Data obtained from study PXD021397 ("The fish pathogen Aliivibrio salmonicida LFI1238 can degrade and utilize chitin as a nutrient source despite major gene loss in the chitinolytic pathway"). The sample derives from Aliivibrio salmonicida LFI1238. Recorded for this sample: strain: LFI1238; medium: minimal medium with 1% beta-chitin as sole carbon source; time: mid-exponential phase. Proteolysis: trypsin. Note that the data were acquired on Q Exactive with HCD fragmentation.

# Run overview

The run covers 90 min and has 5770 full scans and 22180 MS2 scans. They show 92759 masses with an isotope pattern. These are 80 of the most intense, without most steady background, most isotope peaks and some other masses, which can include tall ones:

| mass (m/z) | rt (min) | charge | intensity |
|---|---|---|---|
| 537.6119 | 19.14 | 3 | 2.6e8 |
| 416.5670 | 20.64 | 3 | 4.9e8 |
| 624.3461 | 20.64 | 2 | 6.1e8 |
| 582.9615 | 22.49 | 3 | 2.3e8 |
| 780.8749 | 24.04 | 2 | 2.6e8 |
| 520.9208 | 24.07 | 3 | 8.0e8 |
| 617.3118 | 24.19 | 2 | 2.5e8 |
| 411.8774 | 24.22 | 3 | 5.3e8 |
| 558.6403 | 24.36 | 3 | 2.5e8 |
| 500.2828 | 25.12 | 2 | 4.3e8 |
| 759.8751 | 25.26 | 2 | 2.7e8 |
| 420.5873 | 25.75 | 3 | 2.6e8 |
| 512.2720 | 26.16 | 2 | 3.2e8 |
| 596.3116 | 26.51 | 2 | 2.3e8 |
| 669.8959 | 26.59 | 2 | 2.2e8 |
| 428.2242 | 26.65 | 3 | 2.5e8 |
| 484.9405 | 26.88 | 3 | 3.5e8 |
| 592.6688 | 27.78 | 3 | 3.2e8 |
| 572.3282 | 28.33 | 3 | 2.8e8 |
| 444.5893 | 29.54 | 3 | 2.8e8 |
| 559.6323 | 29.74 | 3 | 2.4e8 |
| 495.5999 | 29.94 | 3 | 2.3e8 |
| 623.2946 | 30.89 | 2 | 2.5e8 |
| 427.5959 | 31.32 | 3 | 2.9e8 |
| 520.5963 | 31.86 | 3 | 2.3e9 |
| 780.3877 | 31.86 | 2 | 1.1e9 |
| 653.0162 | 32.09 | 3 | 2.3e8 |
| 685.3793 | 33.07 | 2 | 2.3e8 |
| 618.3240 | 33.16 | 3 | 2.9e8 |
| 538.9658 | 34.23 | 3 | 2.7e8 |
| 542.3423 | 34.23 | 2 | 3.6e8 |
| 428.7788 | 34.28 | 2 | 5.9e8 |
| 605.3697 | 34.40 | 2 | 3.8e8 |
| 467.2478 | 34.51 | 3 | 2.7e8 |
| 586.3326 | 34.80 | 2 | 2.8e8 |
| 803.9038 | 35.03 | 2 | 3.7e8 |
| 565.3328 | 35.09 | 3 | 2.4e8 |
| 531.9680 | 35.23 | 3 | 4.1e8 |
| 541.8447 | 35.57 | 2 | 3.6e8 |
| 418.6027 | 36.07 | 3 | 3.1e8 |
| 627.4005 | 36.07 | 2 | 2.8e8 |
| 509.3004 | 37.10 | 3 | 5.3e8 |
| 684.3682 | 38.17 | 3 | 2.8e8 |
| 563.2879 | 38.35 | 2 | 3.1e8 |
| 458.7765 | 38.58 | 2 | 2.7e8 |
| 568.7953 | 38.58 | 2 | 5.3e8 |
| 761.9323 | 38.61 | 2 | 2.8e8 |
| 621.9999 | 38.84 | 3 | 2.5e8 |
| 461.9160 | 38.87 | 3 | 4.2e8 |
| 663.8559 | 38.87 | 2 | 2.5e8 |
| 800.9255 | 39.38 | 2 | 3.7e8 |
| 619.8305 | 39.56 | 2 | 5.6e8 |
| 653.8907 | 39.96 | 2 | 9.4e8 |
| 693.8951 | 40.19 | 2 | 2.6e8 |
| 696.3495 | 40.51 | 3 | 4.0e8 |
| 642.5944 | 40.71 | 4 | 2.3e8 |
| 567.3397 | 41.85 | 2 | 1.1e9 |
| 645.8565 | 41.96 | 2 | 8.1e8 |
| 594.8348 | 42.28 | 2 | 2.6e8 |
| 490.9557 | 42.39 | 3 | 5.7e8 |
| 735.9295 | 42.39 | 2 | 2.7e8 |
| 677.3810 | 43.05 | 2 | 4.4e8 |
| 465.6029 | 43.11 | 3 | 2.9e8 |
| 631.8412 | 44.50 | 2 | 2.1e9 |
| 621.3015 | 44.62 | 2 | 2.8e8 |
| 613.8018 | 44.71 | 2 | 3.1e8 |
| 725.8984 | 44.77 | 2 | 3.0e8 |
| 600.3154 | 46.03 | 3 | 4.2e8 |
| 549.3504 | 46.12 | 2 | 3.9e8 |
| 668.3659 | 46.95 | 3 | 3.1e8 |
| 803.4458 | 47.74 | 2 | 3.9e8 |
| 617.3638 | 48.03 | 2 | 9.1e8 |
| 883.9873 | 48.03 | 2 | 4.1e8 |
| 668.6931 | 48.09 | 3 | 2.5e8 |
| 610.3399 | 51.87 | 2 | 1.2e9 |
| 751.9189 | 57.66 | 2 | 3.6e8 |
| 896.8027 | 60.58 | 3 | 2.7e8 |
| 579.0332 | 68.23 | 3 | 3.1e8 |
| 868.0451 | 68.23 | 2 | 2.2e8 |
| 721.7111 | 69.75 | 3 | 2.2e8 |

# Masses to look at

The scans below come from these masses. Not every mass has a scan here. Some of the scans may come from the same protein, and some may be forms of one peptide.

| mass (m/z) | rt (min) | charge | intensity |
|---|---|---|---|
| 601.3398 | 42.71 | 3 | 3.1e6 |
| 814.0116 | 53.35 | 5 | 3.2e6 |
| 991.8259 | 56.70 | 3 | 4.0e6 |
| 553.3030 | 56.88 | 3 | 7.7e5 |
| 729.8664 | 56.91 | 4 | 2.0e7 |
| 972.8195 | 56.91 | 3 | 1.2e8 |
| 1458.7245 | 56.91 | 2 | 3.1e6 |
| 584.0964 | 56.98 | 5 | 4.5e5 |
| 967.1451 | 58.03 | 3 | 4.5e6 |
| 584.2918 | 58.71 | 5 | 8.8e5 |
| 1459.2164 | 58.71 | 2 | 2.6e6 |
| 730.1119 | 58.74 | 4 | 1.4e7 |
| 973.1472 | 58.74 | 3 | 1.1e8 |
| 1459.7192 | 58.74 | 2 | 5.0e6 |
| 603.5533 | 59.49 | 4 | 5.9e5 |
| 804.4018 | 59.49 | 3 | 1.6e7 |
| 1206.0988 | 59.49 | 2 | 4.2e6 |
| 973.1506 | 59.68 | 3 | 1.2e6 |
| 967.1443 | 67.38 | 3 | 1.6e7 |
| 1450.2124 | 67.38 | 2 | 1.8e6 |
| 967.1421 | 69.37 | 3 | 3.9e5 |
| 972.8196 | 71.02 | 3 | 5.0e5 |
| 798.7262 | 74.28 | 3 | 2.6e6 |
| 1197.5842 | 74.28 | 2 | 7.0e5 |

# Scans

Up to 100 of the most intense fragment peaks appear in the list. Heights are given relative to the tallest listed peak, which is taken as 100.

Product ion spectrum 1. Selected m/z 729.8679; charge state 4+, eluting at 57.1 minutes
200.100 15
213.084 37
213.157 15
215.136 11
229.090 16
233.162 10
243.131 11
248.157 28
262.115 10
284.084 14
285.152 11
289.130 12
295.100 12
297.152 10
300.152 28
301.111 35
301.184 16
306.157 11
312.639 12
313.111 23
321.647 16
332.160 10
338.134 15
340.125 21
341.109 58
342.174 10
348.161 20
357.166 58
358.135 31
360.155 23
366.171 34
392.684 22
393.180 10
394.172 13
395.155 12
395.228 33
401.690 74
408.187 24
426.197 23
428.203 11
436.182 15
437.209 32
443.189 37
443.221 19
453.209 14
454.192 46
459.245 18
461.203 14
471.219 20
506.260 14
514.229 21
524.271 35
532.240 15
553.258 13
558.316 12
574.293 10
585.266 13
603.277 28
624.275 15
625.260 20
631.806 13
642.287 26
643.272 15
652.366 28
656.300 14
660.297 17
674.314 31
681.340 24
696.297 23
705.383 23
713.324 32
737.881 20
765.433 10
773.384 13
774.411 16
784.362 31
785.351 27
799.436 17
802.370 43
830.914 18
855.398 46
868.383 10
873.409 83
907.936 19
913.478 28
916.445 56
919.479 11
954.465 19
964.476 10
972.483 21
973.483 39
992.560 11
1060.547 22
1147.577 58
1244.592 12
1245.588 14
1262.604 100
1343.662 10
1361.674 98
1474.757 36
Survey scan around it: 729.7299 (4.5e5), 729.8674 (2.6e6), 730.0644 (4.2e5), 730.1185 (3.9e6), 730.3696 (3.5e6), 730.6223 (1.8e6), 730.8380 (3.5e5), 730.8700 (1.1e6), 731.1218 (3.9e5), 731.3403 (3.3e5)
Peptide matches:
#1 QAPDFTAAAVLGNGEIVDSFNFKEFTK: 99%
From: Thioredoxin peroxidase (VSAL_I2441, B6EK71)
Annotation: 200.10 is b2, 248.16 is y2, 297.15 is b3, 342.17 is internal LGNG, 358.14 is internal GNGE, 360.16 is internal PDF, 394.17 is b4-H2O, 395.16 is b4-NH3, 395.23 is y3, 461.20 is internal PDFT, 506.26 is y4-H2O, 524.27 is y4, 532.24 is internal PDFTA, 574.29 is y9 2+, 603.28 is internal PDFTAA, 631.81 is y10 2+, 642.29 is b6-H2O, 643.27 is b6-NH3, 652.37 is y5, 660.30 is b6, 681.34 is y11 2+, 713.32 is b7-H2O, 737.88 is y12 2+, 784.36 is b8-H2O, 785.35 is b8-NH3, 799.44 is y6, 802.37 is b8, 830.91 is y14 2+, 855.40 is b9-H2O, 873.41 is b9, 907.94 is y16-NH3 2+, 913.48 is y7, 916.45 is y16 2+, 954.47 is b10-H2O, 964.48 is y17-NH3 2+, 972.48 is b10, 1060.55 is y8, 1147.58 is y9, 1244.59 is y10-H2O, 1245.59 is y10-NH3, 1262.60 is y10, 1343.66 is y11-H2O, 1361.67 is y11, 1474.76 is y12

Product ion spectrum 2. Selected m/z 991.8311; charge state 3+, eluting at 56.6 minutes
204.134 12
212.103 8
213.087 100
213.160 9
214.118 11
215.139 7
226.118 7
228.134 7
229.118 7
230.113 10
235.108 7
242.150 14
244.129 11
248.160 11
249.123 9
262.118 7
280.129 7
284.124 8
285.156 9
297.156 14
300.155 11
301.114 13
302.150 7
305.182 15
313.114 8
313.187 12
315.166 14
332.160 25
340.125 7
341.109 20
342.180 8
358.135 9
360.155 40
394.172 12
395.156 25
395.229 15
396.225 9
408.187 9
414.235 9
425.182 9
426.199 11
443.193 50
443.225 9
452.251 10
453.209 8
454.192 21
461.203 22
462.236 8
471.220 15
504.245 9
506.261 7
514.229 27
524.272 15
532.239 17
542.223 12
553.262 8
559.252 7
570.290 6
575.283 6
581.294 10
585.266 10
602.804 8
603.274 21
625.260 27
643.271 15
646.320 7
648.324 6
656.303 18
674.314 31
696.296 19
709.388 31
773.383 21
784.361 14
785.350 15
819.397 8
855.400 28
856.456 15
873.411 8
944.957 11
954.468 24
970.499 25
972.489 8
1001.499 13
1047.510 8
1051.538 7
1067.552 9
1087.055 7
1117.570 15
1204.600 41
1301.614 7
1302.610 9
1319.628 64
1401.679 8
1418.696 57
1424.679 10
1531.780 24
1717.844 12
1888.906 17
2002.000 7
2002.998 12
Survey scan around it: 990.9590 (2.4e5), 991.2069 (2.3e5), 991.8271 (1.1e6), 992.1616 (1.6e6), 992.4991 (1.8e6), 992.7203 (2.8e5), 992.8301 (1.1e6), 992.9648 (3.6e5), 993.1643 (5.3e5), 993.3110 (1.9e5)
Relative to scan 1, this peptide measures about 57.03 Da heavier. Recurring here: that scan's b3, b9, y2, y3 and y4. Shifted by that mass: scan 1's y5 to 709.39, y6 to 856.46, y7 to 970.50, y8 to 1117.57, y9 to 1204.60.
Peptide matches:
#1 QAPDFTAAAVLGNGEIVDSFNFK(cam)EFTK: 60%
#2 QAPDFTAAAVLGNGEIVDSFNFKEFTK(cam): 10%
From: Thioredoxin peroxidase (VSAL_I2441, B6EK71), if the peptide is right
Annotation (first sequence): 213.09 is internal PD, 213.16 is internal VL, 214.12 is internal AAA, 226.12 is internal TAA-H2O, 235.11 is internal SF, 242.15 is internal AAV, 244.13 is internal TAA, 248.16 is y2, 249.12 is internal FT, 262.12 is internal FN, 280.13 is b3-NH3, 284.12 is internal APD, 285.16 is internal LGN, 297.16 is b3, 300.16 is internal GEI, 301.11 is internal NGE, 313.19 is internal AAAV, 315.17 is internal K(cam)E, 342.18 is internal LGNG, 358.14 is internal GNGE, 360.16 is internal PDF, 394.17 is b4-H2O, 395.16 is b4-NH3, 395.23 is y3, 461.20 is internal PDFT, 462.24 is internal FK(cam)E, 506.26 is y4-H2O, 524.27 is y4, 532.24 is internal PDFTA, 542.22 is b5-NH3, 559.25 is b5, 602.80 is y9 2+, 603.27 is internal PDFTAA, 643.27 is b6-NH3, 709.39 is y5, 784.36 is b8-H2O, 785.35 is b8-NH3, 855.40 is b9-H2O, 856.46 is y6, 873.41 is b9, 944.96 is y16 2+, 954.47 is b10-H2O, 970.50 is y7, 1001.50 is y17 2+, 1067.55 is b11-H2O, 1117.57 is y8, 1204.60 is y9, 1301.61 is y10-H2O, 1302.61 is y10-NH3, 1319.63 is y10, 1401.68 is y11-NH3, 1418.70 is y11, 1424.68 is b15-H2O, 1531.78 is y12, 1717.84 is y14, 1888.91 is y16, 2002.00 is y17, 2003.00 is y17 iso1

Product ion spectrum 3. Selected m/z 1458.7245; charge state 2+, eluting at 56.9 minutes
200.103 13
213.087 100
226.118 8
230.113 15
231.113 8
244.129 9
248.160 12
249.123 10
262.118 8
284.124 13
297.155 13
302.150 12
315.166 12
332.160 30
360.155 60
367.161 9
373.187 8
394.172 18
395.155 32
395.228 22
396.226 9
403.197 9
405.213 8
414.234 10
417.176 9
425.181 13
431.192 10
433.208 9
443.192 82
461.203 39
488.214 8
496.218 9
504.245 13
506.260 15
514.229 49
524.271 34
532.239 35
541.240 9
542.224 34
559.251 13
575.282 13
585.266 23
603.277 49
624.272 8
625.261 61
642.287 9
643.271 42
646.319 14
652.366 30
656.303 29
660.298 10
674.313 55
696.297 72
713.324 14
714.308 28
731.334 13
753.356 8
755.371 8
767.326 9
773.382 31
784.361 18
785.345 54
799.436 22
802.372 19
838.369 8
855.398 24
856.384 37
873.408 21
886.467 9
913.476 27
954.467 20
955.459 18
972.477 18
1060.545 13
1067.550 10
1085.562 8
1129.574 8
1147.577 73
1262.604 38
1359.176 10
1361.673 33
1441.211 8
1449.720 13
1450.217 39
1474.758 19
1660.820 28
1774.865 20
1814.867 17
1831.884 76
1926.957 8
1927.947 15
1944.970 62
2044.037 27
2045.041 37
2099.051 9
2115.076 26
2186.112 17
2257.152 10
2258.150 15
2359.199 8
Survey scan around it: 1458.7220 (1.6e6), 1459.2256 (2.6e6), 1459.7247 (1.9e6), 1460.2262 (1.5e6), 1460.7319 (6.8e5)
Same neutral mass as scan 1, in a different charge state and at about the same time. Shared peaks include scan 1's y5, y6, y7, y8, y9, y10, y11 and y12.
Peptide matches:
#1 QAPDFTAAAVLGNGEIVDSFNFKEFTK: 99%
From: Thioredoxin peroxidase (VSAL_I2441, B6EK71)
Annotation: 200.10 is b2, 213.09 is internal PD, 226.12 is internal TAA-H2O, 231.11 is internal FT-H2O, 244.13 is internal TAA, 248.16 is y2, 249.12 is internal FT, 262.12 is internal FN, 284.12 is internal APD, 297.16 is b3, 315.17 is internal TAAA, 360.16 is internal PDF, 394.17 is b4-H2O, 395.16 is b4-NH3, 395.23 is y3, 405.21 is internal FKE, 431.19 is internal APDF, 461.20 is internal PDFT, 496.22 is internal SFNF, 506.26 is y4-H2O, 524.27 is y4, 532.24 is internal PDFTA, 541.24 is b5-H2O, 542.22 is b5-NH3, 559.25 is b5, 603.28 is internal PDFTAA, 642.29 is b6-H2O, 643.27 is b6-NH3, 652.37 is y5, 660.30 is b6, 713.32 is b7-H2O, 714.31 is b7-NH3, 731.33 is b7, 784.36 is b8-H2O, 785.35 is b8-NH3, 799.44 is y6, 802.37 is b8, 855.40 is b9-H2O, 856.38 is b9-NH3, 873.41 is b9, 913.48 is y7, 954.47 is b10-H2O, 955.46 is b10-NH3, 972.48 is b10, 1060.55 is y8, 1067.55 is b11-H2O, 1085.56 is b11, 1129.57 is y9-H2O, 1147.58 is y9, 1262.60 is y10, 1359.18 is y25 2+, 1361.67 is y11, 1449.72 is parent-H2O 2+, 1450.22 is parent-NH3 2+, 1474.76 is y12, 1660.82 is y14, 1774.87 is y15, 1814.87 is y16-NH3, 1831.88 is y16, 1926.96 is y17-H2O, 1927.95 is y17-NH3, 1944.97 is y17, 2044.04 is y18, 2045.04 is y18 iso1, 2115.08 is y19, 2186.11 is y20, 2257.15 is y21, 2258.15 is y21 iso1

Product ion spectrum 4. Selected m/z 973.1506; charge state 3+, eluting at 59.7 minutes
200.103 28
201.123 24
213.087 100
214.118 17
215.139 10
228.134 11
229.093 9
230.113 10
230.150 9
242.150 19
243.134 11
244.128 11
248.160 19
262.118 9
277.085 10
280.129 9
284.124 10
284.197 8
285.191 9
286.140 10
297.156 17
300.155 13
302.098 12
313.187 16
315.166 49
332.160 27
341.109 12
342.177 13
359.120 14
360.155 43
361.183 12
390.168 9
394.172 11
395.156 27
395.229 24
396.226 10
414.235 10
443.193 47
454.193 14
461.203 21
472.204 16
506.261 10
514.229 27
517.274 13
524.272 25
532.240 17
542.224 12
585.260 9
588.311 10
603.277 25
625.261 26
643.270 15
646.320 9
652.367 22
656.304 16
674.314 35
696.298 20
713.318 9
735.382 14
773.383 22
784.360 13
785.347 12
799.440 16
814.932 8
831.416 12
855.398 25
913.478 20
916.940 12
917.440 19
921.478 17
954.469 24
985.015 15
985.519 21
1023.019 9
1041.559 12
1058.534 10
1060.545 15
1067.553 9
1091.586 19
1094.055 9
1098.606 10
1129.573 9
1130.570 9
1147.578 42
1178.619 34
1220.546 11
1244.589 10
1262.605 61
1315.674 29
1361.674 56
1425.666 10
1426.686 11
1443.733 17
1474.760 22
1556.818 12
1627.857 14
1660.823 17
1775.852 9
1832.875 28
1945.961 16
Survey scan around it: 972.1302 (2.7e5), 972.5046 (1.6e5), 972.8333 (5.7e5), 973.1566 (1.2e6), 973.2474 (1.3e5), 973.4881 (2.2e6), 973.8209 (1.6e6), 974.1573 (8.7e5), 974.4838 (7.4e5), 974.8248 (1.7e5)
Relative to scan 1, this peptide measures about 0.99 Da heavier. Recurring here: scan 1's y5, y6, y7, y8, y9, y10, y11 and y12. Moved by the same mass, divided by the ion's charge: scan 1's y16 2+ to 916.94.
Peptide matches:
#1 QAPDFTAAAVLGN(deam)GEIVDSFNFKEFTK: 95%
From: Thioredoxin peroxidase (VSAL_I2441, B6EK71)
Annotation: 200.10 is b2, 214.12 is internal AAA, 230.15 is y2-H2O, 242.15 is internal AAV, 244.13 is internal TAA, 248.16 is y2, 280.13 is b3-NH3, 284.12 is internal APD, 284.20 is internal AVL, 286.14 is internal LGN(deam), 297.16 is b3, 300.16 is internal GEI, 302.10 is internal N(deam)GE, 313.19 is internal AAAV, 315.17 is internal TAAA, 359.12 is internal GN(deam)GE, 360.16 is internal PDF, 394.17 is b4-H2O, 395.16 is b4-NH3, 395.23 is y3, 461.20 is internal PDFT, 506.26 is y4-H2O, 524.27 is y4, 532.24 is internal PDFTA, 542.22 is b5-NH3, 603.28 is internal PDFTAA, 643.27 is b6-NH3, 652.37 is y5, 784.36 is b8-H2O, 785.35 is b8-NH3, 799.44 is y6, 855.40 is b9-H2O, 913.48 is y7, 916.94 is y16 2+, 917.44 is y16 2+ iso1, 954.47 is b10-H2O, 1023.02 is y18 2+, 1058.53 is y19 2+, 1060.55 is y8, 1067.55 is b11-H2O, 1094.06 is y20 2+, 1129.57 is y21 2+, 1147.58 is y9, 1244.59 is y10-H2O, 1262.61 is y10, 1361.67 is y11, 1425.67 is b15-H2O, 1474.76 is y12, 1660.82 is y14, 1775.85 is y15, 1832.88 is y16, 1945.96 is y17

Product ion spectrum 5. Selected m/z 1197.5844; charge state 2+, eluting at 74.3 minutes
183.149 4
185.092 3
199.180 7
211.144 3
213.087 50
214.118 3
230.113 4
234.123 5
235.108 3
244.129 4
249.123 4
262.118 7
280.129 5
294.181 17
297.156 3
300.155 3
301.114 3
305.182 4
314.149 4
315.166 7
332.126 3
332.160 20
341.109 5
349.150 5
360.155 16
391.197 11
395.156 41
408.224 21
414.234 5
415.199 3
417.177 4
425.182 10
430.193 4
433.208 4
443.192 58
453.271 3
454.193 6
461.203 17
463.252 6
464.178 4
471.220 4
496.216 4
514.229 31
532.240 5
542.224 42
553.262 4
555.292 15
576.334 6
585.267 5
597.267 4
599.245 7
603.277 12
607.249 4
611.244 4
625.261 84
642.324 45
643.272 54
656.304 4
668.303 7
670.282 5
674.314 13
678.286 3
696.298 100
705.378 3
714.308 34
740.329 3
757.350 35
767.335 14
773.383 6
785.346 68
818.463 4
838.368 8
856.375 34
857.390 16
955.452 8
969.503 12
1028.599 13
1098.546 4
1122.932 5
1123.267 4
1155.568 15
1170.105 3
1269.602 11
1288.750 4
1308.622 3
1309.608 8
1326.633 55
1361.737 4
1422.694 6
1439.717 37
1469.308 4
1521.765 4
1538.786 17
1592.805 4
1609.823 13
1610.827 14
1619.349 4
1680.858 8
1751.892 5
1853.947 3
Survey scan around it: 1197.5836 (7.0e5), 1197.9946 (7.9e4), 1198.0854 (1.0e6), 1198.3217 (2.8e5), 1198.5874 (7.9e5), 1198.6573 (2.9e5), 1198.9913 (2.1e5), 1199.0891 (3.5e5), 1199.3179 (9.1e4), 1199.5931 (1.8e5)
Peptide matches:
#1 (pyro)-QAPDFTAAAVLGNGEIVDSFNFK: 99%
From: Thioredoxin peroxidase (VSAL_I2441, B6EK71)
Annotation: 185.09 is internal PD-CO, 213.09 is internal PD, 214.12 is internal AAA, 235.11 is internal SF, 244.13 is internal TAA, 249.12 is internal FT, 262.12 is b3-H2O, 280.13 is b3, 294.18 is y2, 300.16 is internal GEI, 301.11 is internal NGE, 315.17 is internal TAAA, 349.15 is internal SFN, 360.16 is internal PDF, 391.20 is y3-NH3, 395.16 is b4, 408.22 is y3, 461.20 is internal PDFT, 464.18 is internal DSFN, 496.22 is internal SFNF, 514.23 is a5, 532.24 is internal PDFTA, 542.22 is b5, 555.29 is y4, 603.28 is internal PDFTAA, 625.26 is b6-H2O, 642.32 is y5, 643.27 is b6, 696.30 is b7-H2O, 714.31 is b7, 740.33 is y6-NH3, 757.35 is y6, 767.34 is b8-H2O, 785.35 is b8, 838.37 is b9-H2O, 955.45 is b10, 969.50 is y8, 1098.55 is y9, 1155.57 is y10, 1269.60 is y11, 1308.62 is y12-H2O, 1309.61 is y12-NH3, 1326.63 is y12, 1422.69 is y13-NH3, 1439.72 is y13, 1521.77 is y14-NH3, 1538.79 is y14, 1592.81 is y15-NH3, 1609.82 is y15, 1610.83 is y15 iso1, 1680.86 is y16, 1751.89 is y17
Further peaks fit a co-eluting peptide: IIKGEDTISVTGNVLRDYLTDLFPILELGTSAK, charge 3, m/z 1197.99; its peaks: 305.18 is y3, 463.25 is y5, 576.33 is y6, 705.38 is y7, 818.46 is y8, 1028.60 is y10, 1288.75 is y12

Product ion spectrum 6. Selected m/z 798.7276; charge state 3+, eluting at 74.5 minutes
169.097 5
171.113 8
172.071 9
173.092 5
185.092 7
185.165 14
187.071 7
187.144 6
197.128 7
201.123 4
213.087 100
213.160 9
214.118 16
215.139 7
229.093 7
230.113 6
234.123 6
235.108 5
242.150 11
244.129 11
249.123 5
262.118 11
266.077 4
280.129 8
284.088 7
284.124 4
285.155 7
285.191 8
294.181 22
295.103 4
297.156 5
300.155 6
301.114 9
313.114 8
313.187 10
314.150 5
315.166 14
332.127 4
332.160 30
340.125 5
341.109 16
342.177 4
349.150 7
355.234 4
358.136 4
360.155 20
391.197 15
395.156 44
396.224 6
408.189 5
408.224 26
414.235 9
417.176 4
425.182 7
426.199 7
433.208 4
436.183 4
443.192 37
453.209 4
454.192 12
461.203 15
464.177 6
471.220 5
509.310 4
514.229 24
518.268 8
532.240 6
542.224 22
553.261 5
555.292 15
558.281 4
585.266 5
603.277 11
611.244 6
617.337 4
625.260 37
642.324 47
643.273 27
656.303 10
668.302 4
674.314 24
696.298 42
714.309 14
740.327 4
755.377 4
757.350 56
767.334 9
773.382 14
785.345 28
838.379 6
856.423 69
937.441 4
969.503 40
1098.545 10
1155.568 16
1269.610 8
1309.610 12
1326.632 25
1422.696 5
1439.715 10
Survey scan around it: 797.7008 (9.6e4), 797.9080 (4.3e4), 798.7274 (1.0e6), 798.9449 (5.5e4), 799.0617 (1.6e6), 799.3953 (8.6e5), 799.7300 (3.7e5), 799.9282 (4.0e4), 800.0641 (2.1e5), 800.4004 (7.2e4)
The same neutral mass as scan 5, in a different charge state and at about the same time. The peaks in common include that scan's y5, y6, y8, y9, y10, y11, y12 and y13.
Peptide matches:
#1 (pyro)-QAPDFTAAAVLGNGEIVDSFNFK: 99%
From: Thioredoxin peroxidase (VSAL_I2441, B6EK71)
Annotation: 169.10 is internal AP, 171.11 is internal AV, 172.07 is internal GN, 173.09 is internal TA, 185.09 is internal PD-CO, 185.17 is internal VL-CO, 187.07 is internal GE, 213.09 is internal PD, 213.16 is internal VL, 214.12 is internal AAA, 229.09 is internal GNG, 235.11 is internal SF, 242.15 is internal AAV, 244.13 is internal TAA, 249.12 is internal FT, 262.12 is b3-H2O, 280.13 is b3, 284.12 is internal APD, 285.16 is internal LGN, 294.18 is y2, 300.16 is internal GEI, 301.11 is internal NGE, 313.19 is internal AAAV, 315.17 is internal TAAA, 342.18 is internal LGNG, 349.15 is internal SFN, 355.23 is internal AAVL, 358.14 is internal GNGE, 360.16 is internal PDF, 391.20 is y3-NH3, 395.16 is b4, 408.22 is y3, 461.20 is internal PDFT, 464.18 is internal DSFN, 514.23 is a5, 532.24 is internal PDFTA, 542.22 is b5, 555.29 is y4, 603.28 is internal PDFTAA, 625.26 is b6-H2O, 642.32 is y5, 643.27 is b6, 696.30 is b7-H2O, 714.31 is b7, 740.33 is y6-NH3, 757.35 is y6, 767.33 is b8-H2O, 785.35 is b8, 838.38 is b9-H2O, 856.42 is y7, 937.44 is b10-H2O, 969.50 is y8, 1098.55 is y9, 1155.57 is y10, 1269.61 is y11, 1309.61 is y12-NH3, 1326.63 is y12, 1422.70 is y13-NH3, 1439.72 is y13

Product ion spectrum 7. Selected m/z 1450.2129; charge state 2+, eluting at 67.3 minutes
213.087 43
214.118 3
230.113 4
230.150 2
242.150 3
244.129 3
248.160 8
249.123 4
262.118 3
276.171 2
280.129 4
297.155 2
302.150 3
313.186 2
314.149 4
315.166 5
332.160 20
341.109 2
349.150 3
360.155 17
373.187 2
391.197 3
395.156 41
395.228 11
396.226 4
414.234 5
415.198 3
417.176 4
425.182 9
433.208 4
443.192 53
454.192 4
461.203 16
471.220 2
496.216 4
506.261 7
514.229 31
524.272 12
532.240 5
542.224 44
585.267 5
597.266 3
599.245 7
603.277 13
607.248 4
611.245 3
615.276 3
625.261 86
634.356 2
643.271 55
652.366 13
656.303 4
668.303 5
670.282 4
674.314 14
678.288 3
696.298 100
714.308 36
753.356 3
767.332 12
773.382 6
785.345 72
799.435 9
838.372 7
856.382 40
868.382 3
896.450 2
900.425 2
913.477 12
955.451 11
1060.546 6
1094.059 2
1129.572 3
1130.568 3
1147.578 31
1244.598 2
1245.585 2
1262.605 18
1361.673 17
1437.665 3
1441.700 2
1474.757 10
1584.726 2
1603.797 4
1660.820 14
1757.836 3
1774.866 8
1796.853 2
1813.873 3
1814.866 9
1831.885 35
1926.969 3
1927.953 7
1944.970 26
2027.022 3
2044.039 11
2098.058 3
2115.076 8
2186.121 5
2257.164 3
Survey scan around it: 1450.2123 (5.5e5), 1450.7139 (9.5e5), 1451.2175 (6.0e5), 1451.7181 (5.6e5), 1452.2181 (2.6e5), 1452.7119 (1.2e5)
Relative to scan 3, this peptide measures about 17.02 Da lighter. Recurring here: scan 3's y14, y15, y16, y17, y18, y19, y20 and y21. Moved by the same mass: scan 3's b3 to 280.13, b5 to 542.22, b6 to 643.27, b7 to 714.31, b8 to 785.35.
Peptide matches:
#1 (pyro)-QAPDFTAAAVLGNGEIVDSFNFKEFTK: 99%
From: Thioredoxin peroxidase (VSAL_I2441, B6EK71)
Annotation: 213.09 is internal PD, 214.12 is internal AAA, 230.15 is y2-H2O, 242.15 is internal AAV, 244.13 is internal TAA, 248.16 is y2, 249.12 is internal FT, 262.12 is b3-H2O, 276.17 is internal FK, 280.13 is b3, 313.19 is internal AAAV, 315.17 is internal TAAA, 349.15 is internal SFN, 360.16 is internal PDF, 391.20 is internal FTAA, 395.16 is b4, 395.23 is y3, 461.20 is internal PDFT, 496.22 is internal SFNF, 506.26 is y4-H2O, 514.23 is a5, 524.27 is y4, 532.24 is internal PDFTA, 542.22 is b5, 603.28 is internal PDFTAA, 615.28 is a6, 625.26 is b6-H2O, 634.36 is y5-H2O, 643.27 is b6, 652.37 is y5, 696.30 is b7-H2O, 714.31 is b7, 767.33 is b8-H2O, 785.35 is b8, 799.44 is y6, 838.37 is b9-H2O, 856.38 is b9, 896.45 is y7-NH3, 913.48 is y7, 955.45 is b10, 1060.55 is y8, 1129.57 is y9-H2O, 1130.57 is y9-H2O iso1, 1147.58 is y9, 1244.60 is y10-H2O, 1245.59 is y10-NH3, 1262.61 is y10, 1361.67 is y11, 1441.70 is parent-NH3 2+, 1474.76 is y12, 1603.80 is y13, 1660.82 is y14, 1757.84 is y15-NH3, 1774.87 is y15, 1813.87 is y16-H2O, 1814.87 is y16-NH3, 1831.89 is y16, 1926.97 is y17-H2O, 1927.95 is y17-NH3, 1944.97 is y17, 2027.02 is y18-NH3, 2044.04 is y18, 2098.06 is y19-NH3, 2115.08 is y19, 2186.12 is y20, 2257.16 is y21

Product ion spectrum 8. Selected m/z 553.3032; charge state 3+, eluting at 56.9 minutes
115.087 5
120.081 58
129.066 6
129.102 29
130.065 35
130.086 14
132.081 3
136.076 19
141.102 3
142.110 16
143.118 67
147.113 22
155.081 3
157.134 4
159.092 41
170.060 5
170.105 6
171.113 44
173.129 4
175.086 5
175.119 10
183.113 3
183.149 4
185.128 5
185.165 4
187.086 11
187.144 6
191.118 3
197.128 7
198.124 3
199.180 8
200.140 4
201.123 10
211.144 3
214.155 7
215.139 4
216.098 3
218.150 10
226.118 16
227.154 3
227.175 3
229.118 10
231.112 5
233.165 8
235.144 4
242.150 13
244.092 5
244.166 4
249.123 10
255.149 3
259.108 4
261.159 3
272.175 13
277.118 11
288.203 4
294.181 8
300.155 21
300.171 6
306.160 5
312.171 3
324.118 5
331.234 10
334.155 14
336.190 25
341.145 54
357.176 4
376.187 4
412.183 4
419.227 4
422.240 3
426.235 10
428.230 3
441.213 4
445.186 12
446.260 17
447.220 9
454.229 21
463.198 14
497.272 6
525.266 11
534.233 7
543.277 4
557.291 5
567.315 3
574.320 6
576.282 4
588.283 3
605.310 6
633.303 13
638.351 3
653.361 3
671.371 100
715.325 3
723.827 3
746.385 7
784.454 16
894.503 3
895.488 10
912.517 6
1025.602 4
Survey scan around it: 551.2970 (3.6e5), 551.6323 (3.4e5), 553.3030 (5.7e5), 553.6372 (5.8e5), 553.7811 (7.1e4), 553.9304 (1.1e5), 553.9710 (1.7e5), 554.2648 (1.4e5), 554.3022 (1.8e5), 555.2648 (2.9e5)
Peptide matches:
#1 AVEFWIQLPQDLAK: 99%
From: Riboflavin synthase (ribC, B6EI97)
Annotation: 120.08 is immonium F, 129.10 is y1-H2O, 130.09 is y1-NH3, 143.12 is a2, 147.11 is y1, 157.13 is internal LA-CO, 159.09 is immonium W, 171.11 is b2, 183.15 is internal LP-CO, 185.13 is internal LA, 198.12 is internal PQ-CO, 200.14 is y2-H2O, 201.12 is y2-NH3, 211.14 is internal LP, 214.16 is internal IQ-CO, 216.10 is internal QD-CO, 218.15 is y2, 226.12 is internal PQ, 229.12 is internal VE, 242.15 is internal IQ, 244.09 is internal QD, 249.12 is internal EF-CO, 259.11 is internal EF-H2O, 272.18 is internal WI-CO, 277.12 is internal EF, 300.16 is b3, 300.17 is internal WI, 306.16 is internal FW-CO, 331.23 is y3, 334.16 is internal FW, 336.19 is y6 2+, 341.15 is internal PQD, 357.18 is internal QDL, 376.19 is internal VEF, 419.23 is a4, 428.23 is internal WIQ, 445.19 is internal EFW-H2O, 446.26 is y4, 447.22 is b4, 454.23 is internal LPQD, 463.20 is internal EFW, 525.27 is internal PQDLA, 557.29 is y5-NH3, 574.32 is y5, 576.28 is internal EFWI, 605.31 is a5, 633.30 is b5, 653.36 is y6-H2O, 671.37 is y6, 746.39 is b6, 784.45 is y7, 894.50 is y8-H2O, 895.49 is y8-NH3, 912.52 is y8, 1025.60 is y9

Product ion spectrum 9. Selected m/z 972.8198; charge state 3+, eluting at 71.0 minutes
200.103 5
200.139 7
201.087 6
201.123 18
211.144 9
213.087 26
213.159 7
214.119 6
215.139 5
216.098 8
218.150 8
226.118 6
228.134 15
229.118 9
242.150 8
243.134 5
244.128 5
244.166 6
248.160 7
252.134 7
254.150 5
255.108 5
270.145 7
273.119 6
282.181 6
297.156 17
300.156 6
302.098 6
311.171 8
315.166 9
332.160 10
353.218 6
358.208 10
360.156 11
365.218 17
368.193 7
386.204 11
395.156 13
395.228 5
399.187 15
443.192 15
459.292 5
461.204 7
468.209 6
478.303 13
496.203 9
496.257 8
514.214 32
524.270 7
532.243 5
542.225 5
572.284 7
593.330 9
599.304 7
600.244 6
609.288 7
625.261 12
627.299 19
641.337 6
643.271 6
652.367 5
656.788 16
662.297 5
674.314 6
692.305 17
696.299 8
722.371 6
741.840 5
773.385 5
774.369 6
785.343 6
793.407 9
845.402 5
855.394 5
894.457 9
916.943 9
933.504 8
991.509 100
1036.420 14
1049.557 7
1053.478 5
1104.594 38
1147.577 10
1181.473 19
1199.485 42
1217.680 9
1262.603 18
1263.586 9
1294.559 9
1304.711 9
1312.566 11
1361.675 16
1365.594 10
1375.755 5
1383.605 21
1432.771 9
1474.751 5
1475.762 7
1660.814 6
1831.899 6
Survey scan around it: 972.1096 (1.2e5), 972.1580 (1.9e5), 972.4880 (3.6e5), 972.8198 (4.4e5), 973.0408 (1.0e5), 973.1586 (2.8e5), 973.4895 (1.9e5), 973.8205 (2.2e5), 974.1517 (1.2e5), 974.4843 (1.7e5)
The same neutral mass as scan 3, in a different charge state, but 14 min later. Recurring here: that scan's y4, y5, y9, y10, y11, y12, y14 and y16.
Peptide matches:
#1 QAPDFTAAAVLGNGEIVDSFNFKEFTK: 90%
From: Thioredoxin peroxidase (VSAL_I2441, B6EK71)
Annotation: 200.10 is b2, 248.16 is y2, 297.16 is b3, 395.16 is b4-NH3, 395.23 is y3, 524.27 is y4, 542.23 is b5-NH3, 643.27 is b6-NH3, 652.37 is y5, 785.34 is b8-NH3, 855.39 is b9-H2O, 1147.58 is y9, 1262.60 is y10, 1361.68 is y11, 1474.75 is y12, 1475.76 is y12 iso1, 1660.81 is y14, 1831.90 is y16

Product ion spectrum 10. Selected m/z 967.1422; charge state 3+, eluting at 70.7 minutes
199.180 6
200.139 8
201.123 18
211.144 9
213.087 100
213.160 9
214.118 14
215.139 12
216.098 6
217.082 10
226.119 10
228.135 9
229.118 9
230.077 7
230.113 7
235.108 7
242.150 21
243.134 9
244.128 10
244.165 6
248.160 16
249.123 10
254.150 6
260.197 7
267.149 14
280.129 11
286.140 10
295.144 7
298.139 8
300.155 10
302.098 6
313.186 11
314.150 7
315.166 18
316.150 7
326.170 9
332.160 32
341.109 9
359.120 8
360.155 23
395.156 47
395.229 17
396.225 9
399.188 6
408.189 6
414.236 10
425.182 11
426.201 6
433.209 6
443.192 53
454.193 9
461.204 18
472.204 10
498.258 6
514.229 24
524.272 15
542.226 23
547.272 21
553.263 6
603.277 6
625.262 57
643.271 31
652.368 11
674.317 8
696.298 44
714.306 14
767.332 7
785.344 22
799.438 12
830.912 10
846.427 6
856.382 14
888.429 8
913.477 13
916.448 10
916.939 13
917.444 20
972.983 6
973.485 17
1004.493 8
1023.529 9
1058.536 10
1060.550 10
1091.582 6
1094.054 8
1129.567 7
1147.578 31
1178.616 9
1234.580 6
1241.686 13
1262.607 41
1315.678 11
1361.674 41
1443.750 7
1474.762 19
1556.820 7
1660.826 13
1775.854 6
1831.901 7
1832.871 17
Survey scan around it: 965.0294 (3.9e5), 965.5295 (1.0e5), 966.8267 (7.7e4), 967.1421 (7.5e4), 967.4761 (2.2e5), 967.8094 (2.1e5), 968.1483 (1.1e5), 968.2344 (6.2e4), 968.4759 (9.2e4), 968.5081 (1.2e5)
Same neutral mass as scan 7, at another charge, but 3 min later. Recurring here: that scan's y7, y8, y9, y10, y11, y12, y14 and y16.
Peptide matches:
#1 (pyro)-QAPDFTAAAVLGNGEIVDSFNFKEFTK: 99%
From: Thioredoxin peroxidase (VSAL_I2441, B6EK71)
Annotation: 214.12 is internal AAA, 226.12 is internal TAA-H2O, 242.15 is internal AAV, 244.13 is internal TAA, 248.16 is y2, 280.13 is b3, 300.16 is internal GEI, 313.19 is internal AAAV, 315.17 is internal TAAA, 360.16 is internal PDF, 395.16 is b4, 395.23 is y3, 461.20 is internal PDFT, 514.23 is a5, 524.27 is y4, 542.23 is b5, 603.28 is internal PDFTAA, 625.26 is b6-H2O, 643.27 is b6, 652.37 is y5, 696.30 is b7-H2O, 714.31 is b7, 767.33 is b8-H2O, 785.34 is b8, 799.44 is y6, 830.91 is y14 2+, 856.38 is b9, 913.48 is y7, 916.45 is y16 2+, 972.98 is y17 2+, 1060.55 is y8, 1129.57 is y9-H2O, 1147.58 is y9, 1262.61 is y10, 1361.67 is y11, 1474.76 is y12, 1660.83 is y14, 1831.90 is y16

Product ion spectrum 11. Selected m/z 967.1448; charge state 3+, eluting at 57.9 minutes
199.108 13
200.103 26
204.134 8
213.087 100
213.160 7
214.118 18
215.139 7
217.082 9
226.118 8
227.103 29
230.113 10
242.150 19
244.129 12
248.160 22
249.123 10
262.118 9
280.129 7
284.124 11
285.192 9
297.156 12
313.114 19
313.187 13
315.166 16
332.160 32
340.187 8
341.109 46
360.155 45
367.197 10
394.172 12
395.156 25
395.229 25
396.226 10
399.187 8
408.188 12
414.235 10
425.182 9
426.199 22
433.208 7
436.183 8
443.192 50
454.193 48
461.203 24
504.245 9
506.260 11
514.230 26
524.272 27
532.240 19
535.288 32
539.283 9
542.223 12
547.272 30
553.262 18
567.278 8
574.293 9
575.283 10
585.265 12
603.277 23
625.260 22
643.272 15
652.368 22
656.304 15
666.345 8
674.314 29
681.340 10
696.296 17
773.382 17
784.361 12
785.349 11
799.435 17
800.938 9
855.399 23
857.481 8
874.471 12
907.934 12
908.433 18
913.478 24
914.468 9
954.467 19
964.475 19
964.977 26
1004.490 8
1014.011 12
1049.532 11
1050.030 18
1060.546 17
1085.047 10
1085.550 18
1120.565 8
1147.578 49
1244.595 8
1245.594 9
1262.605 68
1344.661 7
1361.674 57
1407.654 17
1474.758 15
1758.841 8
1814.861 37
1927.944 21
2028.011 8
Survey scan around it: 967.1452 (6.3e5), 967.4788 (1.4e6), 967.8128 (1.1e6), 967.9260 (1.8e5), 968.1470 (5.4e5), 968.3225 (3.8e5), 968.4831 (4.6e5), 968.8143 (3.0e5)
Same neutral mass as scan 7, in a different charge state, but 9 min earlier. Shared peaks include scan 7's y5, y6, y7, y8, y9, y10, y11 and y12.
Peptide matches:
#1 (pyro)-QAPDFTAAAVLGNGEIVDSFNFKEFTK: 99%
From: Thioredoxin peroxidase (VSAL_I2441, B6EK71)
Annotation: 214.12 is internal AAA, 226.12 is internal TAA-H2O, 242.15 is internal AAV, 244.13 is internal TAA, 248.16 is y2, 262.12 is b3-H2O, 280.13 is b3, 284.12 is internal APD, 313.19 is internal AAAV, 315.17 is internal TAAA, 360.16 is internal PDF, 395.16 is b4, 395.23 is y3, 461.20 is internal PDFT, 506.26 is y4-H2O, 514.23 is a5, 524.27 is y4, 532.24 is internal PDFTA, 542.22 is b5, 574.29 is y9 2+, 603.28 is internal PDFTAA, 625.26 is b6-H2O, 643.27 is b6, 652.37 is y5, 681.34 is y11 2+, 696.30 is b7-H2O, 785.35 is b8, 799.44 is y6, 907.93 is y16-NH3 2+, 908.43 is y16-NH3 2+ iso1, 913.48 is y7, 964.48 is y17-NH3 2+, 964.98 is y17-NH3 2+ iso1, 1014.01 is y18-NH3 2+, 1049.53 is y19-NH3 2+, 1050.03 is y19-NH3 2+ iso1, 1060.55 is y8, 1085.05 is y20-NH3 2+, 1085.55 is y20-NH3 2+ iso1, 1120.57 is y21-NH3 2+, 1147.58 is y9, 1244.60 is y10-H2O, 1245.59 is y10-H2O iso1, 1262.61 is y10, 1361.67 is y11, 1407.65 is b15-H2O, 1474.76 is y12, 1814.86 is y16-NH3, 1927.94 is y17-NH3

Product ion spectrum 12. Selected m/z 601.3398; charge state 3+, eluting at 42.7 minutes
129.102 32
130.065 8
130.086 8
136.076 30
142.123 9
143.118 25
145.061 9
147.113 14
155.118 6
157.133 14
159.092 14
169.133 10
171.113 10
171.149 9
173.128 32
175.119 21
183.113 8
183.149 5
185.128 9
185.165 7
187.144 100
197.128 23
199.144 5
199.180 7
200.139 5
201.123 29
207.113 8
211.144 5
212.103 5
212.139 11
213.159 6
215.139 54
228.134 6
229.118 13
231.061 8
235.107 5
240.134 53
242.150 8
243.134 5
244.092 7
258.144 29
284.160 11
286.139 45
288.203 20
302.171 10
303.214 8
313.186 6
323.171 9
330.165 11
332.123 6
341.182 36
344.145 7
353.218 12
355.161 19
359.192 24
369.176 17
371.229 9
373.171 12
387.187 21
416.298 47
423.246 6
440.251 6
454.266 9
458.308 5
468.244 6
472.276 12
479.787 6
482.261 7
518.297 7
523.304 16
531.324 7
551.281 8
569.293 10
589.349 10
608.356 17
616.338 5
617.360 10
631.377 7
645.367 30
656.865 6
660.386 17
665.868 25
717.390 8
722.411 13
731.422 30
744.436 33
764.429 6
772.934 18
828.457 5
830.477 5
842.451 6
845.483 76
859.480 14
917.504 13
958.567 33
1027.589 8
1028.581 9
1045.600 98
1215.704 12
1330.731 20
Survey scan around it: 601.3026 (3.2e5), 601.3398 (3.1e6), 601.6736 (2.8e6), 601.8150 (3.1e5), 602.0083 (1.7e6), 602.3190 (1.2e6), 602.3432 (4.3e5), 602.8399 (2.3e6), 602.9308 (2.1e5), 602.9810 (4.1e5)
Peptide matches:
#1 GSITIDGISLTVNDLRK: 99%
From: Riboflavin synthase (ribC, B6EI97)
Annotation: 129.10 is y1-H2O, 130.09 is y1-NH3, 143.12 is internal GI-CO, 145.06 is b2, 147.11 is y1, 171.11 is internal GI, 173.13 is internal SI-CO, 183.11 is internal SI-H2O, 187.14 is internal IT-CO, 197.13 is internal IT-H2O, 200.14 is y3-NH3 2+, 201.12 is internal SI, 215.14 is internal IT, 229.12 is internal ID, 240.13 is b3-H2O, 258.14 is b3, 284.16 is internal SIT-H2O, 286.14 is internal IDG, 302.17 is internal SIT, 303.21 is y2, 330.17 is internal TID, 341.18 is b4-H2O, 359.19 is b4, 371.23 is internal GISL, 373.17 is internal DGIS, 387.19 is internal TIDG, 416.30 is y3, 423.25 is y7 2+, 454.27 is b5-H2O, 472.28 is b5, 479.79 is y8 2+, 523.30 is y9 2+, 531.32 is y4, 569.29 is b6-H2O, 608.36 is y11 2+, 645.37 is y5, 656.87 is y12-H2O 2+, 665.87 is y12 2+, 722.41 is y13 2+, 744.44 is y6, 772.93 is y14 2+, 828.46 is b16 2+, 845.48 is y7, 958.57 is y8, 1027.59 is y9-H2O, 1028.58 is y9-NH3, 1045.60 is y9, 1215.70 is y11, 1330.73 is y12

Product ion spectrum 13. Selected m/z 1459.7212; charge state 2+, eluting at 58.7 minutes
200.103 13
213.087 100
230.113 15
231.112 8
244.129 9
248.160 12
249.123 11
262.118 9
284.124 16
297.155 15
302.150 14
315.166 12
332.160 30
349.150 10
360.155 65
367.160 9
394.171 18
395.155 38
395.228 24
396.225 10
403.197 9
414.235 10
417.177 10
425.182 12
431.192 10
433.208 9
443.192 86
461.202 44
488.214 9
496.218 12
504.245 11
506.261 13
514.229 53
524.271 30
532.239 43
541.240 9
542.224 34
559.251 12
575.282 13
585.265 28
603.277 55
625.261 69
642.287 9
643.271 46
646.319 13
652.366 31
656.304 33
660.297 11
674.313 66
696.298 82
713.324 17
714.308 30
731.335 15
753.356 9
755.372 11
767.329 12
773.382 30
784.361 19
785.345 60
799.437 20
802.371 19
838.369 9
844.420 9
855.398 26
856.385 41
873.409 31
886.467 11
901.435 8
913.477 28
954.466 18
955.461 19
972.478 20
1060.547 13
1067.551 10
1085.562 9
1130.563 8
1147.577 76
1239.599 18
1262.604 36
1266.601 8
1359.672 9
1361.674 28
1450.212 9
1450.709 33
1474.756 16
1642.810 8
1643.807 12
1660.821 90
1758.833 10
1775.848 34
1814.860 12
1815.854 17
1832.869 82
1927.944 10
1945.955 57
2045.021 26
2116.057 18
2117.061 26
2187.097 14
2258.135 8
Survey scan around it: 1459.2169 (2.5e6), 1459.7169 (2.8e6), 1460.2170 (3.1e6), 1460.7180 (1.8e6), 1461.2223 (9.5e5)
Peptide matches:
#1 QAPDFTAAAVLGN(deam)GEIVDSFNFKEFTK selected as M+1: 90%
From: Thioredoxin peroxidase (VSAL_I2441, B6EK71)
Annotation: 200.10 is b2, 213.09 is internal PD, 231.11 is internal FT-H2O, 244.13 is internal TAA, 248.16 is y2, 249.12 is internal FT, 262.12 is internal FN, 284.12 is internal APD, 297.16 is b3, 315.17 is internal TAAA, 349.15 is internal SFN, 360.16 is internal PDF, 394.17 is b4-H2O, 395.16 is b4-NH3, 395.23 is y3, 431.19 is internal APDF, 461.20 is internal PDFT, 496.22 is internal SFNF, 506.26 is y4-H2O, 524.27 is y4, 532.24 is internal PDFTA, 541.24 is b5-H2O, 542.22 is b5-NH3, 559.25 is b5, 603.28 is internal PDFTAA, 642.29 is b6-H2O, 643.27 is b6-NH3, 652.37 is y5, 660.30 is b6, 713.32 is b7-H2O, 714.31 is b7-NH3, 731.34 is b7, 784.36 is b8-H2O, 785.35 is b8-NH3, 799.44 is y6, 802.37 is b8, 855.40 is b9-H2O, 856.39 is b9-NH3, 873.41 is b9, 913.48 is y7, 954.47 is b10-H2O, 955.46 is b10-H2O iso1, 972.48 is b10, 1060.55 is y8, 1067.55 is b11-H2O, 1085.56 is b11, 1147.58 is y9, 1239.60 is b13-H2O, 1262.60 is y10, 1359.67 is y25 2+, 1361.67 is y11, 1450.21 is parent-H2O 2+, 1450.71 is parent-NH3 2+, 1474.76 is y12, 1642.81 is y14-H2O, 1643.81 is y14-NH3, 1660.82 is y14, 1758.83 is y15-NH3, 1775.85 is y15, 1814.86 is y16-H2O, 1815.85 is y16-NH3, 1832.87 is y16, 1927.94 is y17-H2O, 1945.96 is y17, 2045.02 is y18, 2116.06 is y19, 2117.06 is y19 iso1, 2187.10 is y20, 2258.14 is y21

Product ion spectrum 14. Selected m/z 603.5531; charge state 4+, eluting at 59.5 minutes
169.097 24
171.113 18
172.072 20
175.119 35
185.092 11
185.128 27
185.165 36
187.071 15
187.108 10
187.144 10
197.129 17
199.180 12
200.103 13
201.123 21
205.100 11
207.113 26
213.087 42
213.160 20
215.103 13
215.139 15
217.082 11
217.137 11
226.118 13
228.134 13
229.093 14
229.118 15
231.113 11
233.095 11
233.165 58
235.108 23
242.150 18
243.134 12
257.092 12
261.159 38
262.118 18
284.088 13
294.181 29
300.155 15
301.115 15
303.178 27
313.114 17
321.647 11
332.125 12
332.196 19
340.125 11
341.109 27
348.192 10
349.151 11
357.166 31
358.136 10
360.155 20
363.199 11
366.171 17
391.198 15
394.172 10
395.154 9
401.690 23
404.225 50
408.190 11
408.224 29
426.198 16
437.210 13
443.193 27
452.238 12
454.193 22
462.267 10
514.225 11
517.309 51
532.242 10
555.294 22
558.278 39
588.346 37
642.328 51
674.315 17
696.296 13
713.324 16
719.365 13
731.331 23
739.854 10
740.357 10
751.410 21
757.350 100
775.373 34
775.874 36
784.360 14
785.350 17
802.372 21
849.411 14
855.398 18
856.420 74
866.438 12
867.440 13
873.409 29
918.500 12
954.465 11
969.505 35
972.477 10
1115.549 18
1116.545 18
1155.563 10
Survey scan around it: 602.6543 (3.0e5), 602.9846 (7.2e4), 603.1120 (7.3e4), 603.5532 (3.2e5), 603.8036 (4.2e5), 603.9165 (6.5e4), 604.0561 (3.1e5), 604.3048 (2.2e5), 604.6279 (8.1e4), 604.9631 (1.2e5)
Compared with scan 6, the neutral mass is about 17.02 Da heavier. Shared peaks include scan 6's y2, y3, y4, y5, y6, y7, y8 and y10. Shifted by that mass: scan 6's b7 to 731.33, b8 to 802.37.
Peptide matches:
#1 QAPDFTAAAVLGNGEIVDSFNFK: 99%
From: Thioredoxin peroxidase (VSAL_I2441, B6EK71)
Annotation: 200.10 is b2, 229.09 is internal GNG, 242.15 is internal AAV, 294.18 is y2, 300.16 is internal GEI, 301.12 is internal NGE, 349.15 is internal SFN, 358.14 is internal GNGE, 360.16 is internal PDF, 391.20 is y3-NH3, 394.17 is b4-H2O, 395.15 is b4-NH3, 408.22 is y3, 532.24 is internal PDFTA, 555.29 is y4, 642.33 is y5, 713.32 is b7-H2O, 731.33 is b7, 757.35 is y6, 784.36 is b8-H2O, 785.35 is b8-NH3, 802.37 is b8, 855.40 is b9-H2O, 856.42 is y7, 867.44 is y17-H2O 2+, 873.41 is b9, 954.47 is b10-H2O, 969.51 is y8, 972.48 is b10, 1155.56 is y10

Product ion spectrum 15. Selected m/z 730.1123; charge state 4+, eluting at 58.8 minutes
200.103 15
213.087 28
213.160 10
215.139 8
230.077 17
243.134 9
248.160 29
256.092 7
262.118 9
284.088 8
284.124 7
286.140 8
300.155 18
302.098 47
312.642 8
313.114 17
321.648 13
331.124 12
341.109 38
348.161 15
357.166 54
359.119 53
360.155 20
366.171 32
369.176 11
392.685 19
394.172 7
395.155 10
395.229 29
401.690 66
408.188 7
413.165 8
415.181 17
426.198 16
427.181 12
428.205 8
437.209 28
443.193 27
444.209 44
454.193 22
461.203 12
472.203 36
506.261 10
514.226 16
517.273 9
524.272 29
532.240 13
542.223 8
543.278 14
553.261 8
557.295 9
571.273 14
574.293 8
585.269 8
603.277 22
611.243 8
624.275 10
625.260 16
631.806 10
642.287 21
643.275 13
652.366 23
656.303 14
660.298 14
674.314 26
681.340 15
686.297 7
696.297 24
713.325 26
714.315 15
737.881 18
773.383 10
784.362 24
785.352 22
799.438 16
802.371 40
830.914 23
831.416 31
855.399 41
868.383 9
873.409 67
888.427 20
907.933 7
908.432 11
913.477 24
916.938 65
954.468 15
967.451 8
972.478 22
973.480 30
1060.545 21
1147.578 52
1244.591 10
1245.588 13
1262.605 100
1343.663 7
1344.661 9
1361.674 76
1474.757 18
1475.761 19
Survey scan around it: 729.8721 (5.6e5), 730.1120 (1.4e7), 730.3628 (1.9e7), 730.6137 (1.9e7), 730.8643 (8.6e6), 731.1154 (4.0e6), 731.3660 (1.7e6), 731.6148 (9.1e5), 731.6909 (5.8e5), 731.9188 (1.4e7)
The same neutral mass as scan 4, in a different charge state. Recurring here: that scan's y6, y7, y8, y9, y10, y11, y12 and y16 2+.
Peptide matches:
#1 QAPDFTAAAVLGN(deam)GEIVDSFNFKEFTK: 98%
From: Thioredoxin peroxidase (VSAL_I2441, B6EK71)
Annotation: 200.10 is b2, 213.09 is internal PD, 213.16 is internal VL, 215.14 is internal EI-CO, 230.08 is internal GN(deam)G, 243.13 is internal EI, 248.16 is y2, 262.12 is internal FN, 284.09 is internal N(deam)GE-H2O, 284.12 is internal APD, 286.14 is internal LGN(deam), 300.16 is internal GEI, 302.10 is internal N(deam)GE, 359.12 is internal GN(deam)GE, 360.16 is internal PDF, 394.17 is b4-H2O, 395.16 is b4-NH3, 395.23 is y3, 415.18 is internal N(deam)GEI, 461.20 is internal PDFT, 506.26 is y4-H2O, 524.27 is y4, 532.24 is internal PDFTA, 542.22 is b5-NH3, 574.29 is y9 2+, 603.28 is internal PDFTAA, 631.81 is y10 2+, 642.29 is b6-H2O, 643.28 is b6-NH3, 652.37 is y5, 660.30 is b6, 681.34 is y11 2+, 713.33 is b7-H2O, 714.32 is b7-NH3, 737.88 is y12 2+, 784.36 is b8-H2O, 785.35 is b8-NH3, 799.44 is y6, 802.37 is b8, 830.91 is y14 2+, 831.42 is y14 2+ iso1, 855.40 is b9-H2O, 873.41 is b9, 888.43 is y15 2+, 907.93 is y16-H2O 2+, 908.43 is y16-NH3 2+, 913.48 is y7, 916.94 is y16 2+, 954.47 is b10-H2O, 972.48 is b10, 973.48 is y17 2+, 1060.55 is y8, 1147.58 is y9, 1244.59 is y10-H2O, 1245.59 is y10-NH3, 1262.61 is y10, 1343.66 is y11-H2O, 1344.66 is y11-H2O iso1, 1361.67 is y11, 1474.76 is y12, 1475.76 is y12 iso1

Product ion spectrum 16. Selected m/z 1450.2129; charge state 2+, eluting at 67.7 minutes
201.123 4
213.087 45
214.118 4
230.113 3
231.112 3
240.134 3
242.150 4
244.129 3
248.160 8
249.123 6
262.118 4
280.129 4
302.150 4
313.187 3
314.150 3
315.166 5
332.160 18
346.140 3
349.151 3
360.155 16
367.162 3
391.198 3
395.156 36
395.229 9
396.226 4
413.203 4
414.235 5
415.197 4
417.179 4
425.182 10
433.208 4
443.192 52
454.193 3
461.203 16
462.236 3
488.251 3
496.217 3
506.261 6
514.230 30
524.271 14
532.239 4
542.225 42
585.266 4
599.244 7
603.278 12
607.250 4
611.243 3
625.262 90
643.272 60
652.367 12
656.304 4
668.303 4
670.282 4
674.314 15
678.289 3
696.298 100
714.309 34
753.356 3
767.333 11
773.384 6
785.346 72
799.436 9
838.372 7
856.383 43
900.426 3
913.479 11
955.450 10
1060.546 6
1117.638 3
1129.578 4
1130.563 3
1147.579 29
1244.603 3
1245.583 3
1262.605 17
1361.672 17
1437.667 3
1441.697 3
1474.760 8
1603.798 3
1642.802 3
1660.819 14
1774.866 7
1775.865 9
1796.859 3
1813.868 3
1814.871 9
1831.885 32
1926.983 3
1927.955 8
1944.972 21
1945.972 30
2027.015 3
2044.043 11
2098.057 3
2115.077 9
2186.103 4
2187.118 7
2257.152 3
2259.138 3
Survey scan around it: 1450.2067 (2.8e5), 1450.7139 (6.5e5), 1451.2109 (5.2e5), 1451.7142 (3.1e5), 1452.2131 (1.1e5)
The same precursor as scan 7 and at about the same time. Recurring here: scan 7's y14, y15, y16, y17, y18, y19, y20 and y21.
Peptide matches:
#1 (pyro)-QAPDFTAAAVLGNGEIVDSFNFKEFTK: 99%
From: Thioredoxin peroxidase (VSAL_I2441, B6EK71)
Annotation: 213.09 is internal PD, 214.12 is internal AAA, 231.11 is internal FT-H2O, 242.15 is internal AAV, 244.13 is internal TAA, 248.16 is y2, 249.12 is internal FT, 262.12 is b3-H2O, 280.13 is b3, 313.19 is internal AAAV, 315.17 is internal TAAA, 349.15 is internal SFN, 360.16 is internal PDF, 367.16 is a4, 391.20 is internal FTAA, 395.16 is b4, 395.23 is y3, 461.20 is internal PDFT, 496.22 is internal SFNF, 506.26 is y4-H2O, 514.23 is a5, 524.27 is y4, 532.24 is internal PDFTA, 542.23 is b5, 603.28 is internal PDFTAA, 625.26 is b6-H2O, 643.27 is b6, 652.37 is y5, 696.30 is b7-H2O, 714.31 is b7, 767.33 is b8-H2O, 785.35 is b8, 799.44 is y6, 838.37 is b9-H2O, 856.38 is b9, 913.48 is y7, 955.45 is b10, 1060.55 is y8, 1147.58 is y9, 1244.60 is y10-H2O, 1245.58 is y10-NH3, 1262.61 is y10, 1361.67 is y11, 1441.70 is parent-NH3 2+, 1474.76 is y12, 1603.80 is y13, 1642.80 is y14-H2O, 1660.82 is y14, 1774.87 is y15, 1775.87 is y15 iso1, 1813.87 is y16-H2O, 1814.87 is y16-NH3, 1831.89 is y16, 1927.96 is y17-NH3, 1944.97 is y17, 1945.97 is y17 iso1, 2027.02 is y18-NH3, 2044.04 is y18, 2098.06 is y19-NH3, 2115.08 is y19, 2186.10 is y20, 2187.12 is y20 iso1, 2257.15 is y21

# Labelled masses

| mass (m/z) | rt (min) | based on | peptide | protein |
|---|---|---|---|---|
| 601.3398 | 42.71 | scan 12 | GSITIDGISLTVNDLRK | ribC |
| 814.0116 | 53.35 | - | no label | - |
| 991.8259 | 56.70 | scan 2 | QAPDFTAAAVLGNGEIVDSFNFK(cam)EFTK (uncertain) | Thioredoxin peroxidase (B6EK71), if the peptide is right |
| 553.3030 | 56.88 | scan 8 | AVEFWIQLPQDLAK | ribC |
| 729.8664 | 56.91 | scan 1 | QAPDFTAAAVLGNGEIVDSFNFKEFTK | Thioredoxin peroxidase (B6EK71) |
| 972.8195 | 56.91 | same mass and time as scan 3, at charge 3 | QAPDFTAAAVLGNGEIVDSFNFKEFTK | Thioredoxin peroxidase (B6EK71) |
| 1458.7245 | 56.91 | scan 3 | QAPDFTAAAVLGNGEIVDSFNFKEFTK | Thioredoxin peroxidase (B6EK71) |
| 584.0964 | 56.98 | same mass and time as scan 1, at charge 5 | QAPDFTAAAVLGNGEIVDSFNFKEFTK | Thioredoxin peroxidase (B6EK71) |
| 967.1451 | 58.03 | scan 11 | (pyro)-QAPDFTAAAVLGNGEIVDSFNFKEFTK | Thioredoxin peroxidase (B6EK71) |
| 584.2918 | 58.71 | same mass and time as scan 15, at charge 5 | QAPDFTAAAVLGN(deam)GEIVDSFNFKEFTK | Thioredoxin peroxidase (B6EK71) |
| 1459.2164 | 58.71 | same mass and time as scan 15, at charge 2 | QAPDFTAAAVLGN(deam)GEIVDSFNFKEFTK | Thioredoxin peroxidase (B6EK71) |
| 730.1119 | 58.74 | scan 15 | QAPDFTAAAVLGN(deam)GEIVDSFNFKEFTK | Thioredoxin peroxidase (B6EK71) |
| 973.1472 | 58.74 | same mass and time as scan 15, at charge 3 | QAPDFTAAAVLGN(deam)GEIVDSFNFKEFTK | Thioredoxin peroxidase (B6EK71) |
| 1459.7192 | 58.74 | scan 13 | QAPDFTAAAVLGN(deam)GEIVDSFNFKEFTK selected as M+1 | Thioredoxin peroxidase (B6EK71) |
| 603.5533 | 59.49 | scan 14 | QAPDFTAAAVLGNGEIVDSFNFK | Thioredoxin peroxidase (B6EK71) |
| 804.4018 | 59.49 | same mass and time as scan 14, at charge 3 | QAPDFTAAAVLGNGEIVDSFNFK | Thioredoxin peroxidase (B6EK71) |
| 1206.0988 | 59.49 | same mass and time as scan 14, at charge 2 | QAPDFTAAAVLGNGEIVDSFNFK | Thioredoxin peroxidase (B6EK71) |
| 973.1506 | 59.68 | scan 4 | QAPDFTAAAVLGN(deam)GEIVDSFNFKEFTK | Thioredoxin peroxidase (B6EK71) |
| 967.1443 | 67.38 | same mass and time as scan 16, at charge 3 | (pyro)-QAPDFTAAAVLGNGEIVDSFNFKEFTK | Thioredoxin peroxidase (B6EK71) |
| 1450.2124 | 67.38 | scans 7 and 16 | (pyro)-QAPDFTAAAVLGNGEIVDSFNFKEFTK | Thioredoxin peroxidase (B6EK71) |
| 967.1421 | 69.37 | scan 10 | (pyro)-QAPDFTAAAVLGNGEIVDSFNFKEFTK | Thioredoxin peroxidase (B6EK71) |
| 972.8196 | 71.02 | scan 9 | QAPDFTAAAVLGNGEIVDSFNFKEFTK | Thioredoxin peroxidase (B6EK71) |
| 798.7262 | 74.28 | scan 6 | (pyro)-QAPDFTAAAVLGNGEIVDSFNFK | Thioredoxin peroxidase (B6EK71) |
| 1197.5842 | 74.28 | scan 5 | (pyro)-QAPDFTAAAVLGNGEIVDSFNFK | Thioredoxin peroxidase (B6EK71) |

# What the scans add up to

- Scans 1, 3, 4, 5, 6, 7, 9, 10, 11, 13, 14, 15 and 16: 2 peptides of Thioredoxin peroxidase (VSAL_I2441, B6EK71). These scans cover residues 7-33 of its 202 residues. Scan 2 may belong here too.
- Scans 8 and 12: 2 peptides of Riboflavin synthase (ribC, B6EI97). These scans cover residues 118-131 and 137-153 of its 218 residues.